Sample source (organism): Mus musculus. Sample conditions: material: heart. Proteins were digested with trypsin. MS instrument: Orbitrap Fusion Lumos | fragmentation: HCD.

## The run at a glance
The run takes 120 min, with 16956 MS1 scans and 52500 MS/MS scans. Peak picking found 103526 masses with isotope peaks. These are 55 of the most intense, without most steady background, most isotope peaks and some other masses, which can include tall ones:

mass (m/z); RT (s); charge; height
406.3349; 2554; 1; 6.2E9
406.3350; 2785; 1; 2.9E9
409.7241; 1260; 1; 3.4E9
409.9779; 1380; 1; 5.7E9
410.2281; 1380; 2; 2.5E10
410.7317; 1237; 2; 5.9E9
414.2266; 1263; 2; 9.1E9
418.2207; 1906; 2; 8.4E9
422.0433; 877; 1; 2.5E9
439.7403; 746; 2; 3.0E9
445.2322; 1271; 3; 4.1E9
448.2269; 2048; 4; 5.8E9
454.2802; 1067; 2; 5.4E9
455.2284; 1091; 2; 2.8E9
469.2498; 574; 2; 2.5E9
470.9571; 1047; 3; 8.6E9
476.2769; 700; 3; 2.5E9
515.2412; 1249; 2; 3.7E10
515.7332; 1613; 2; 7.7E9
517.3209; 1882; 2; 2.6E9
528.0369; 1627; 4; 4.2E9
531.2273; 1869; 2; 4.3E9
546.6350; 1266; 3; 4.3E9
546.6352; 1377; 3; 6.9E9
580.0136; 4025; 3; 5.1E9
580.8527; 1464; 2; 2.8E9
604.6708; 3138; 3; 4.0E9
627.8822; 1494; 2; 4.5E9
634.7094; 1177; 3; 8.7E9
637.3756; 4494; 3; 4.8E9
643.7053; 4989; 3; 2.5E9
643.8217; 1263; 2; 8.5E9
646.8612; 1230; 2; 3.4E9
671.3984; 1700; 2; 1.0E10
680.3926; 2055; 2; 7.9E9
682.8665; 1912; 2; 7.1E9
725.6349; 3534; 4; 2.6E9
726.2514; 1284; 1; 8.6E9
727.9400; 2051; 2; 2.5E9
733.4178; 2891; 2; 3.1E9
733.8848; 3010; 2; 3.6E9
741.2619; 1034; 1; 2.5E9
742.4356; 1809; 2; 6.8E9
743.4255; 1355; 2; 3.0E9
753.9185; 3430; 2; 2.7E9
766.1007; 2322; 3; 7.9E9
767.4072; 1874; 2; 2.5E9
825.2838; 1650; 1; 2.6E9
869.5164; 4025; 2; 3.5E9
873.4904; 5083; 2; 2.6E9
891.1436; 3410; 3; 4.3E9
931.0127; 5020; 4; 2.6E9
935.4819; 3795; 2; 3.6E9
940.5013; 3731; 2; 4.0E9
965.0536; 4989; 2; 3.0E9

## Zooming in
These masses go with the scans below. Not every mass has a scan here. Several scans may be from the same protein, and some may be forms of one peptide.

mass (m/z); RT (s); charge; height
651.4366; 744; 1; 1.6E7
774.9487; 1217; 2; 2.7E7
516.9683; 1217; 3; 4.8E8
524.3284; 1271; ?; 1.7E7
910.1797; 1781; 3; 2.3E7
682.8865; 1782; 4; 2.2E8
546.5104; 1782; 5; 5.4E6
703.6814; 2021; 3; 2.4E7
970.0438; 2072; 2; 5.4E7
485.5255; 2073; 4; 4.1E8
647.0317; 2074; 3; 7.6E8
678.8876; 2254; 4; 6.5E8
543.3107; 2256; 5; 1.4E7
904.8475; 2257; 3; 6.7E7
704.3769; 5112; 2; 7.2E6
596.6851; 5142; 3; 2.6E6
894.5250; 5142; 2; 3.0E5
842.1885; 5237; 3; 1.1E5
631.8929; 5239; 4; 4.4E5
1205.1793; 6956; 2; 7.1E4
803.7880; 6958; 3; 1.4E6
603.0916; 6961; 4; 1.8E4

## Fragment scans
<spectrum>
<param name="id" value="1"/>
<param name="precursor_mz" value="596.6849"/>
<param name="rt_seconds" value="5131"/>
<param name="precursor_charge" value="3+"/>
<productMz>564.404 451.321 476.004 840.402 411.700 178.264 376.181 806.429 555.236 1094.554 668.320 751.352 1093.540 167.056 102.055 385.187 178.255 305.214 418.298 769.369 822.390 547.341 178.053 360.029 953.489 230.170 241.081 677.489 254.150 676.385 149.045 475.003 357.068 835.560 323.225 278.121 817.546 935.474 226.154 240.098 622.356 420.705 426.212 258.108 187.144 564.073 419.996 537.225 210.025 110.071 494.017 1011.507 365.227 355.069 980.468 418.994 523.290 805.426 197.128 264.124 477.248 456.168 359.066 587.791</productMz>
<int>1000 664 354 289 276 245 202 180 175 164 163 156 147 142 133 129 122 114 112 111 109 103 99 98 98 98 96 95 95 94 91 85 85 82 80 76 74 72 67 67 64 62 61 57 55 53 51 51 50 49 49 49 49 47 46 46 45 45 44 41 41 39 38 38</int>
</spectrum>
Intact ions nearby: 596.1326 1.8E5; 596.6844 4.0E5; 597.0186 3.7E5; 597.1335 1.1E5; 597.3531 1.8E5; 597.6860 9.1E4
Match: HGC(cam)TVLTALGTILK(tmtpro) [almost certain, 99%]
From: Myoglobin (Mb, P04247)
Labelled peaks: 110.071 -> H immonium, 278.121 -> b5^2+, 305.214 -> intact tag, 376.181 -> b7-H2O^2+, 385.187 -> b7^2+, 411.700 -> b8-H2O^2+, 420.705 -> b8^2+, 451.321 -> y1, 456.168 -> b4, 477.248 -> b9^2+, 537.225 -> b5-H2O, 555.236 -> b5, 564.404 -> y2, 668.320 -> b6, 677.489 -> y3, 751.352 -> b7-H2O, 769.369 -> b7, 817.546 -> y5-H2O, 822.390 -> b8-H2O, 835.560 -> y5, 840.402 -> b8, 935.474 -> b9-H2O, 953.489 -> b9, 1093.540 -> b11-H2O

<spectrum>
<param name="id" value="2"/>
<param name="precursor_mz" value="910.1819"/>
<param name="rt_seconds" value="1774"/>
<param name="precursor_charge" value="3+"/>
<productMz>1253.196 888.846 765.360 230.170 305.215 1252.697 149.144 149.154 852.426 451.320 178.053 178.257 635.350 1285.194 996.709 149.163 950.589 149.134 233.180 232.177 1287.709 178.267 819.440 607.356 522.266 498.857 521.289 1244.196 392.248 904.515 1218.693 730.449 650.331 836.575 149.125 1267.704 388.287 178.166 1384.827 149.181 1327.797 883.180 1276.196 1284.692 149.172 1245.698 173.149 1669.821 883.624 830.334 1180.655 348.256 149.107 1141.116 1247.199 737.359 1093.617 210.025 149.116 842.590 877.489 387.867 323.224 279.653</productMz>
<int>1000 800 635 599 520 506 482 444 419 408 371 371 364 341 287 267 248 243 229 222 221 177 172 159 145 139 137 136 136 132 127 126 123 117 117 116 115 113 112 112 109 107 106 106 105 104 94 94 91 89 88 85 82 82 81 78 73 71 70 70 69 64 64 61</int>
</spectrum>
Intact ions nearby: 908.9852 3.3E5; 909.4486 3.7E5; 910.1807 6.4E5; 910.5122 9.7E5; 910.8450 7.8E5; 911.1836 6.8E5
Match: (tmtpro)-SEEDM(ox)K(tmtpro)GSEDLK(tmtpro)K(tmtpro) [almost certain, 99%]
From: Myoglobin (Mb, P04247)
Labelled peaks: 305.215 -> intact tag, 392.248 -> b1, 451.320 -> y1, 498.857 -> y3^2+, 521.289 -> b2, 650.331 -> b3, 737.359 -> a4, 765.360 -> b4, 883.624 -> y2, 888.846 -> precursor-CH4SO^3+, 996.709 -> y3, 1327.797 -> y6, 1384.827 -> y7

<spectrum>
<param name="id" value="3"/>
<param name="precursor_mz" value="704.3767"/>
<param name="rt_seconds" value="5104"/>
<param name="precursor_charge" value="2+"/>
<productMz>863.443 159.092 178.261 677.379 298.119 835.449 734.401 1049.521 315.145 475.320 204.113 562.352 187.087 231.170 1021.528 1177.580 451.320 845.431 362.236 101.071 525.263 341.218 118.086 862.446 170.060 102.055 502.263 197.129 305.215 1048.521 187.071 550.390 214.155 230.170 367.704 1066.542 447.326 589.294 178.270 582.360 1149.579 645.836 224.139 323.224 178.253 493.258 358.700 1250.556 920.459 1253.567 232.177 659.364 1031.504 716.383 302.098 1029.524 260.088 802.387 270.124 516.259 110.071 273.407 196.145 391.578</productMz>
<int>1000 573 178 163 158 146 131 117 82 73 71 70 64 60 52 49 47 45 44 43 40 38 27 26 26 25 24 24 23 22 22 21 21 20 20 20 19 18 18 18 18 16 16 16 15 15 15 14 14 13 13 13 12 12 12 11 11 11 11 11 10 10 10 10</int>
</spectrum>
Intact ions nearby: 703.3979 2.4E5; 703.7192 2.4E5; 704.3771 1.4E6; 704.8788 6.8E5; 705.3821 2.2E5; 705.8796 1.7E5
Match: (tmtpro)-GLSDGEWQLV [almost certain, 99%]
From: Myoglobin (Mb, P04247)
Labelled peaks: 101.071 -> Q immonium, 102.055 -> E immonium, 118.086 -> y1, 159.092 -> W immonium, 187.071 -> GE internal, 231.170 -> y2, 260.088 -> SDG internal, 302.098 -> DGE internal, 305.215 -> intact tag, 315.145 -> WQ internal, 341.218 -> y3-H2O, 362.236 -> b1, 447.326 -> a2, 475.320 -> b2, 562.352 -> b3, 659.364 -> b4-H2O, 677.379 -> b4, 716.383 -> b5-H2O, 734.401 -> b5, 835.449 -> a6, 845.431 -> b6-H2O, 863.443 -> b6, 1021.528 -> a7, 1031.504 -> b7-H2O, 1049.521 -> b7, 1149.579 -> a8, 1177.580 -> b8

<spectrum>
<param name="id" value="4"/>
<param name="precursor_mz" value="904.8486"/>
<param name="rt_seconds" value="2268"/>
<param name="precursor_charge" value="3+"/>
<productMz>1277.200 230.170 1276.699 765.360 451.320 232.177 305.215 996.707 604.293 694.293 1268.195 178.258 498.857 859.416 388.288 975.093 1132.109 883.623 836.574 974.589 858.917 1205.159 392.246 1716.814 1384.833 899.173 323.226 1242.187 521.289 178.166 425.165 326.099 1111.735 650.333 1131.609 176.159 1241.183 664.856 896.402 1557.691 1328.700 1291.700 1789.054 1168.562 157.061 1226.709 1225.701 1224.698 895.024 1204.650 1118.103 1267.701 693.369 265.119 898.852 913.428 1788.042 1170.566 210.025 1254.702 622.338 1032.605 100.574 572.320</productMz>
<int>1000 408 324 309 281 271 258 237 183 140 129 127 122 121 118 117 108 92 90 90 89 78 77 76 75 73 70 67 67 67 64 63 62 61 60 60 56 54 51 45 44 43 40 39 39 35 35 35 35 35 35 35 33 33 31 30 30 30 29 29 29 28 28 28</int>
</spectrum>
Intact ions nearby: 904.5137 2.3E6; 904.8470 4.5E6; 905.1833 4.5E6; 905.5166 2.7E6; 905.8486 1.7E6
Compared with scan 2, the neutral mass is about 16.00 Da lighter. The peaks in common include scan 2's b2, b3, b4, y1, y2, y3, y3^2+ and y7.
Match: (tmtpro)-SEEDMK(tmtpro)GSEDLK(tmtpro)K(tmtpro) [almost certain, 99%]
From: Myoglobin (Mb, P04247)
Labelled peaks: 305.215 -> intact tag, 392.246 -> b1, 451.320 -> y1, 498.857 -> y3^2+, 521.289 -> b2, 622.338 -> a3, 650.333 -> b3, 664.856 -> b6^2+, 693.369 -> b7^2+, 765.360 -> b4, 858.917 -> b10^2+, 859.416 -> b10^2+ iso1, 883.623 -> y2, 896.402 -> b5, 898.852 -> precursor-H2O^3+, 899.173 -> precursor-NH3^3+, 974.589 -> y9^2+, 975.093 -> y9^2+ iso1, 996.707 -> y3, 1111.735 -> y4, 1131.609 -> b12^2+, 1132.109 -> b12^2+ iso1, 1328.700 -> b6, 1384.833 -> y7, 1716.814 -> b10

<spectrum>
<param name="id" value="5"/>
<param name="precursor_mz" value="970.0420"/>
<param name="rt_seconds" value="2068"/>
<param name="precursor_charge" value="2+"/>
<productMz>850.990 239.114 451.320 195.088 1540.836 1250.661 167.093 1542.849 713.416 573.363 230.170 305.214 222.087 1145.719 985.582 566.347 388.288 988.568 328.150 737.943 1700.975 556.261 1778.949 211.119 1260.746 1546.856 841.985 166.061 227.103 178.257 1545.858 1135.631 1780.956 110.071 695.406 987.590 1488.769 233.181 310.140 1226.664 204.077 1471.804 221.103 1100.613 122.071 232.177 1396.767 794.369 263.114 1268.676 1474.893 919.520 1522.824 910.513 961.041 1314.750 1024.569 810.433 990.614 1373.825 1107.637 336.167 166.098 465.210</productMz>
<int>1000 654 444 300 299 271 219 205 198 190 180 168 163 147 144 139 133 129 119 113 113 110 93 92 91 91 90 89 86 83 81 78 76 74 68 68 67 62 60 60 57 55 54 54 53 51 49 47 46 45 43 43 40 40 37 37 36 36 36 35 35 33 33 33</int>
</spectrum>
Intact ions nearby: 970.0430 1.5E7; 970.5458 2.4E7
Match: THPETLDK(tmtpro)FDK(tmtpro) [almost certain, 99%]
From: Myoglobin (Mb, P04247)
Labelled peaks: 110.071 -> H immonium, 211.119 -> a2, 221.103 -> b2-H2O, 227.103 -> PE internal, 239.114 -> b2, 305.214 -> intact tag, 310.140 -> PET-H2O internal, 328.150 -> PET internal, 336.167 -> b3, 451.320 -> y1, 465.210 -> b4, 556.261 -> PETLD internal, 566.347 -> y2, 695.406 -> y3-H2O, 713.416 -> y3, 737.943 -> y7^2+, 794.369 -> b7, 810.433 -> DK(tmtpro)FD internal, 841.985 -> y9-H2O^2+, 850.990 -> y9^2+, 910.513 -> y10-H2O^2+, 919.520 -> y10^2+, 961.041 -> precursor-H2O^2+, 988.568 -> PETLDK(tmtpro) internal, 1145.719 -> y4, 1226.664 -> b8, 1260.746 -> y5, 1373.825 -> y6, 1488.769 -> b10, 1700.975 -> y9

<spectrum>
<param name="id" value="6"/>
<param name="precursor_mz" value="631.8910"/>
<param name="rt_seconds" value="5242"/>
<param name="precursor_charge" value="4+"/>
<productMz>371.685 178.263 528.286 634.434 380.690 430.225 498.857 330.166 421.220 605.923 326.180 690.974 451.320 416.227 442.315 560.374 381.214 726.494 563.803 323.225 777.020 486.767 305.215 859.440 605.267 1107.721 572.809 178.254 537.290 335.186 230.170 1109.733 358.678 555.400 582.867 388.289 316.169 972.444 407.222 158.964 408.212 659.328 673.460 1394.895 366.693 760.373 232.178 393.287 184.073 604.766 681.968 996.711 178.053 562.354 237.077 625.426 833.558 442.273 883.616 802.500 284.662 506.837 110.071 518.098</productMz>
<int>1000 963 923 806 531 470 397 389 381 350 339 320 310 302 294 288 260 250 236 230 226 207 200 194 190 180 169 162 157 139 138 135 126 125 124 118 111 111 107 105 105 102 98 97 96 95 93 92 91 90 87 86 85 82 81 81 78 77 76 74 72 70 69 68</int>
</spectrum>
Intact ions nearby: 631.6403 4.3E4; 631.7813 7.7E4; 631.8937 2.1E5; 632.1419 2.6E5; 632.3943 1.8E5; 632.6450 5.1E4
Match: (tmtpro)-HGC(cam)TVLTALGTILK(tmtpro)K(tmtpro) [almost certain, 99%]
From: Myoglobin (Mb, P04247)
Labelled peaks: 110.071 -> H immonium, 305.215 -> intact tag, 330.166 -> b3^2+, 371.685 -> b4-H2O^2+, 380.690 -> b4^2+, 421.220 -> b5-H2O^2+, 430.225 -> b5^2+, 442.273 -> b1, 442.315 -> y2^2+, 451.320 -> y1, 486.767 -> b6^2+, 498.857 -> y3^2+, 528.286 -> b7-H2O^2+, 537.290 -> b7^2+, 555.400 -> y4^2+, 563.803 -> b8-H2O^2+, 572.809 -> b8^2+, 605.923 -> y5^2+, 625.426 -> y6-H2O^2+, 634.434 -> y6^2+, 659.328 -> b3, 681.968 -> y7-H2O^2+, 690.974 -> y7^2+, 726.494 -> y8^2+, 760.373 -> b4, 777.020 -> y9^2+, 833.558 -> y10^2+, 859.440 -> b5, 883.616 -> y2, 996.711 -> y3

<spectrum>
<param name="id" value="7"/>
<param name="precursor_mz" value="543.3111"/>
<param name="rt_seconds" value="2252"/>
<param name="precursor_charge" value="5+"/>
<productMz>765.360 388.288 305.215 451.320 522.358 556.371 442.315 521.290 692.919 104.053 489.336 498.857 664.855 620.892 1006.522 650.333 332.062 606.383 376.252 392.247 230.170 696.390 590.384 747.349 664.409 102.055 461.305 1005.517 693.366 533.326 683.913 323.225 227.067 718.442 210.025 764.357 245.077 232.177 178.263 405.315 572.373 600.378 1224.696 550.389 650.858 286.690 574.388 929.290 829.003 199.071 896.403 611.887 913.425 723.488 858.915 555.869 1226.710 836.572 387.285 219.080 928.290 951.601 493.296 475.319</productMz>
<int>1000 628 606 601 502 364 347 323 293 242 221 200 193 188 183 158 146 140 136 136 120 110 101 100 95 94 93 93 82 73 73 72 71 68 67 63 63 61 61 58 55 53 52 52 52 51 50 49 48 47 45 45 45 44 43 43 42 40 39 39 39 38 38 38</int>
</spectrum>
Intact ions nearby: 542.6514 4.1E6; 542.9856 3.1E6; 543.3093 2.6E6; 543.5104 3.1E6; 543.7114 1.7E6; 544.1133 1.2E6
The same neutral mass as scan 4, in a different charge state and at about the same time. Recurring here: scan 4's b3, b4, b5, b6^2+, b7^2+, b10^2+, y1 and y3^2+.
Match: (tmtpro)-SEEDMK(tmtpro)GSEDLK(tmtpro)K(tmtpro) [almost certain, 99%]
From: Myoglobin (Mb, P04247)
Labelled peaks: 102.055 -> E immonium, 104.053 -> M immonium, 227.067 -> ED-H2O internal, 245.077 -> ED internal, 305.215 -> intact tag, 392.247 -> b1, 442.315 -> y2^2+, 451.320 -> y1, 493.296 -> a2, 498.857 -> y3^2+, 521.290 -> b2, 556.371 -> y4^2+, 606.383 -> y8^3+, 611.887 -> y5-H2O^2+, 620.892 -> y5^2+, 650.333 -> b3, 664.409 -> y6^2+, 664.855 -> b6^2+, 683.913 -> y7-H2O^2+, 692.919 -> y7^2+, 693.366 -> b7^2+, 747.349 -> b4-H2O, 765.360 -> b4, 858.915 -> b10^2+, 896.403 -> b5

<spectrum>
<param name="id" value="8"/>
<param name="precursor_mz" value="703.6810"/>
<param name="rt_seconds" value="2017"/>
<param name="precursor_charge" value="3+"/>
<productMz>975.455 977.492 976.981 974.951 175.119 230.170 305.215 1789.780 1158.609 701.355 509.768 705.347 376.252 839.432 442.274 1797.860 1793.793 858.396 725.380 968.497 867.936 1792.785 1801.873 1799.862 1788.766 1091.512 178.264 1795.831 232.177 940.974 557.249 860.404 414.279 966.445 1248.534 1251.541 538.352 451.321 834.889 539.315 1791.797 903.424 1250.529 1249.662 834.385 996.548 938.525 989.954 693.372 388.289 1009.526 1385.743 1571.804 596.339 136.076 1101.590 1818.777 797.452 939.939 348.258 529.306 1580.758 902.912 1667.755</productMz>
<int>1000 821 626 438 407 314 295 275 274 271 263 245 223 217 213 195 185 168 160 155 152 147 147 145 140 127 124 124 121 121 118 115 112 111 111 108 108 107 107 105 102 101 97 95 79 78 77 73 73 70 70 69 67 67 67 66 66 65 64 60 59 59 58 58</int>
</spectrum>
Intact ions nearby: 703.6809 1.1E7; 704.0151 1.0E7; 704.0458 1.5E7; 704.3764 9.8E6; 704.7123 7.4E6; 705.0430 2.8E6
Match: (tmtpro)-HSGDFGADAQGAMSK(tmtpro) + a sodium ion in place of a proton (+21.982 Da) (site open) [about even, 40%]
From: Myoglobin (Mb, P04247), if the peptide is right
Labelled peaks: 305.215 -> intact tag, 414.279 -> a1, 442.274 -> b1, 451.321 -> y1, 529.306 -> b2, 538.352 -> y2, 557.249 -> b8^2+, 701.355 -> b4, 797.452 -> y5, 834.385 -> y14^2+, 834.889 -> y14^2+ iso1, 996.548 -> y7, 1667.755 -> y14

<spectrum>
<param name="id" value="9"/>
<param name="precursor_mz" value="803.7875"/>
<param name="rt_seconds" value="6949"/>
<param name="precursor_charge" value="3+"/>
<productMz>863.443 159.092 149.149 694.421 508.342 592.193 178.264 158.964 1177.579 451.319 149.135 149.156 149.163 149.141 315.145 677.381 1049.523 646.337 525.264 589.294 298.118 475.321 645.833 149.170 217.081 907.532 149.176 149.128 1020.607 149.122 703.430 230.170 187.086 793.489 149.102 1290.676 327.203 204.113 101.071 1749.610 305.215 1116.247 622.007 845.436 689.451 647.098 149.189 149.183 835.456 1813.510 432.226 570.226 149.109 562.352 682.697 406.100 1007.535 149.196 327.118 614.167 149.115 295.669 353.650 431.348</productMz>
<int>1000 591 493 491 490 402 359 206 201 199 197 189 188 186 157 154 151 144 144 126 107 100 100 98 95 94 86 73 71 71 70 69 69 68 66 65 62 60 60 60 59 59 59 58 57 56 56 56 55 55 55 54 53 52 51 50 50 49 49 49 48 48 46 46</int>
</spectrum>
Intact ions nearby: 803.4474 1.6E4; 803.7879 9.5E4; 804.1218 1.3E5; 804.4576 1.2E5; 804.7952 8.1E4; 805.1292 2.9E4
Against scan 3, the neutral mass is about 1001.60 Da heavier. Recurring here: that scan's b2, b3, b4, b6, b7 and b8.
Match: (tmtpro)-GLSDGEWQLVLNVWGK(tmtpro) [almost certain, 99%]
From: Myoglobin (Mb, P04247)
Labelled peaks: 101.071 -> Q immonium, 159.092 -> W immonium, 305.215 -> intact tag, 315.145 -> WQ internal, 327.203 -> VLN internal, 451.319 -> y1, 475.321 -> b2, 508.342 -> y2, 562.352 -> b3, 677.381 -> b4, 694.421 -> y3, 793.489 -> y4, 845.436 -> b6-H2O, 863.443 -> b6, 907.532 -> y5, 1020.607 -> y6, 1049.523 -> b7, 1177.579 -> b8, 1290.676 -> b9

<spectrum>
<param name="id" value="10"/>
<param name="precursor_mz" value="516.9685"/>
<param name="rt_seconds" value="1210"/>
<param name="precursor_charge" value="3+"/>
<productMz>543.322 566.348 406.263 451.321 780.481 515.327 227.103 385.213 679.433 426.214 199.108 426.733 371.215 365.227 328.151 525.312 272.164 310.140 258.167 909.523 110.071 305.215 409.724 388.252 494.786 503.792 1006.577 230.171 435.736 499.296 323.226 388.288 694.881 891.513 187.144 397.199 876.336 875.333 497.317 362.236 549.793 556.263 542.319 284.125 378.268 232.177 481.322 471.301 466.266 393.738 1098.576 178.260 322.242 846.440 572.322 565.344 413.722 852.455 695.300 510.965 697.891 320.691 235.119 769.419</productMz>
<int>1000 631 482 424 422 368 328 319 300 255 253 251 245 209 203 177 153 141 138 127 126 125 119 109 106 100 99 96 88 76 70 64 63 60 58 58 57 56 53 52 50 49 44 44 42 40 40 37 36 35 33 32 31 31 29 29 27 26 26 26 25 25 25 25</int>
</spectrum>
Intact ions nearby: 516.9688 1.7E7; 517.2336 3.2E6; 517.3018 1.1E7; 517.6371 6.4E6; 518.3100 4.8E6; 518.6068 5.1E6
Relative to scan 5, this peptide measures about 390.19 Da lighter. Shared peaks include that scan's y1 and y2. Moved by the same mass: scan 5's b10 to 1098.576 (b7 here).
Match: (tmtpro)-THPETLDK(tmtpro) [almost certain, 99%]
From: Myoglobin (Mb, P04247)
Labelled peaks: 110.071 -> H immonium, 199.108 -> PE-CO internal, 227.103 -> PE internal, 235.119 -> HP internal, 272.164 -> b2^2+, 305.215 -> intact tag, 310.140 -> PET-H2O internal, 320.691 -> b3^2+, 328.151 -> PET internal, 378.268 -> a1, 385.213 -> b4^2+, 406.263 -> b1, 426.733 -> b5-H2O^2+, 435.736 -> b5^2+, 451.321 -> y1, 494.786 -> y6-H2O^2+, 503.792 -> y6^2+, 510.965 -> precursor-H2O^3+, 515.327 -> a2, 525.312 -> b2-H2O, 543.322 -> b2, 549.793 -> b7^2+, 556.263 -> PETLD internal, 566.348 -> y2, 572.322 -> y7^2+, 679.433 -> y3, 769.419 -> b4, 780.481 -> y4, 852.455 -> b5-H2O, 891.513 -> y5-H2O, 909.523 -> y5, 1006.577 -> y6, 1098.576 -> b7

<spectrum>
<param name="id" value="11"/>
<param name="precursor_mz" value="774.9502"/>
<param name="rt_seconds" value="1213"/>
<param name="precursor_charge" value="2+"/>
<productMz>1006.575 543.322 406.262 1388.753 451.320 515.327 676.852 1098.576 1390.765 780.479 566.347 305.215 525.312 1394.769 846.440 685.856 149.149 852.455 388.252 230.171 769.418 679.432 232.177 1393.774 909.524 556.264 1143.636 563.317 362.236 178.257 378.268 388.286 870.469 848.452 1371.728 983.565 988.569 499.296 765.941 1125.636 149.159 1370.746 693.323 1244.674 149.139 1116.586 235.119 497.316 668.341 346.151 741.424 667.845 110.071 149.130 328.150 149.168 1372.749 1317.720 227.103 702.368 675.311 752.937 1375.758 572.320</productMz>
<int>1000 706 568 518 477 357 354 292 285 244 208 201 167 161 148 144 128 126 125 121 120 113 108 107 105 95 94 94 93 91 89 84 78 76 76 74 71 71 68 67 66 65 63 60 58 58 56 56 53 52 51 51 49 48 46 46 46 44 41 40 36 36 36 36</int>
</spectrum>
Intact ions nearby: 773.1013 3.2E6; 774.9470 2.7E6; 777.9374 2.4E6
Same neutral mass as scan 10, in a different charge state and at about the same time. Shared peaks include scan 10's b7, y1, y2, y3, y4, y5, y6 and y7^2+.
Match: (tmtpro)-THPETLDK(tmtpro) [almost certain, 99%]
From: Myoglobin (Mb, P04247)
Labelled peaks: 110.071 -> H immonium, 227.103 -> PE internal, 235.119 -> HP internal, 305.215 -> intact tag, 328.150 -> PET internal, 378.268 -> a1, 406.262 -> b1, 451.320 -> y1, 515.327 -> a2, 525.312 -> b2-H2O, 543.322 -> b2, 556.264 -> PETLD internal, 563.317 -> y7-H2O^2+, 566.347 -> y2, 572.320 -> y7^2+, 679.432 -> y3, 741.424 -> a4, 765.941 -> precursor-H2O^2+, 769.418 -> b4, 780.479 -> y4, 852.455 -> b5-H2O, 870.469 -> b5, 909.524 -> y5, 988.569 -> y6-H2O, 1006.575 -> y6, 1098.576 -> b7, 1143.636 -> y7

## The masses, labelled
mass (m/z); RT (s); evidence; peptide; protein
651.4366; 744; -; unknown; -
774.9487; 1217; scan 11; (tmtpro)-THPETLDK(tmtpro); Mb
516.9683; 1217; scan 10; (tmtpro)-THPETLDK(tmtpro); Mb
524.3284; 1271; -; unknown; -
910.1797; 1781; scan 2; (tmtpro)-SEEDM(ox)K(tmtpro)GSEDLK(tmtpro)K(tmtpro); Mb
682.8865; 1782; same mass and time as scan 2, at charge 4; (tmtpro)-SEEDM(ox)K(tmtpro)GSEDLK(tmtpro)K(tmtpro); Mb
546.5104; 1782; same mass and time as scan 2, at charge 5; (tmtpro)-SEEDM(ox)K(tmtpro)GSEDLK(tmtpro)K(tmtpro); Mb
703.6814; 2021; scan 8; (tmtpro)-HSGDFGADAQGAMSK(tmtpro) with a sodium ion in place of a proton (+21.982 Da); the site is not settled (only a guess); Mb, if the peptide is right
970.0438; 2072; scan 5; THPETLDK(tmtpro)FDK(tmtpro); Mb
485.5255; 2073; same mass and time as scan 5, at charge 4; THPETLDK(tmtpro)FDK(tmtpro); Mb
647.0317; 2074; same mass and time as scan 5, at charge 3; THPETLDK(tmtpro)FDK(tmtpro); Mb
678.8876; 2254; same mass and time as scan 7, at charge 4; (tmtpro)-SEEDMK(tmtpro)GSEDLK(tmtpro)K(tmtpro); Mb
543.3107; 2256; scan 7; (tmtpro)-SEEDMK(tmtpro)GSEDLK(tmtpro)K(tmtpro); Mb
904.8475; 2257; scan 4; (tmtpro)-SEEDMK(tmtpro)GSEDLK(tmtpro)K(tmtpro); Mb
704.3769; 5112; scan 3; (tmtpro)-GLSDGEWQLV; Mb
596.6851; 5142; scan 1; HGC(cam)TVLTALGTILK(tmtpro); Mb
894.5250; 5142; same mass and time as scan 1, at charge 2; HGC(cam)TVLTALGTILK(tmtpro); Mb
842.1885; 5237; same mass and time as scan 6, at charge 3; (tmtpro)-HGC(cam)TVLTALGTILK(tmtpro)K(tmtpro); Mb
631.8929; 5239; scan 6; (tmtpro)-HGC(cam)TVLTALGTILK(tmtpro)K(tmtpro); Mb
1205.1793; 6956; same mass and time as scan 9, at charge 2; (tmtpro)-GLSDGEWQLVLNVWGK(tmtpro); Mb
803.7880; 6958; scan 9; (tmtpro)-GLSDGEWQLVLNVWGK(tmtpro); Mb
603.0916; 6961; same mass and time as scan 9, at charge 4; (tmtpro)-GLSDGEWQLVLNVWGK(tmtpro); Mb

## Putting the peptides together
- Scans 1, 2, 3, 4, 5, 6, 7, 9, 10 and 11: 7 peptides of Myoglobin (Mb, P04247). These scans cover residues 2-17, 36-46 and 52-79 of its 154 residues. Scan 8 may belong here too.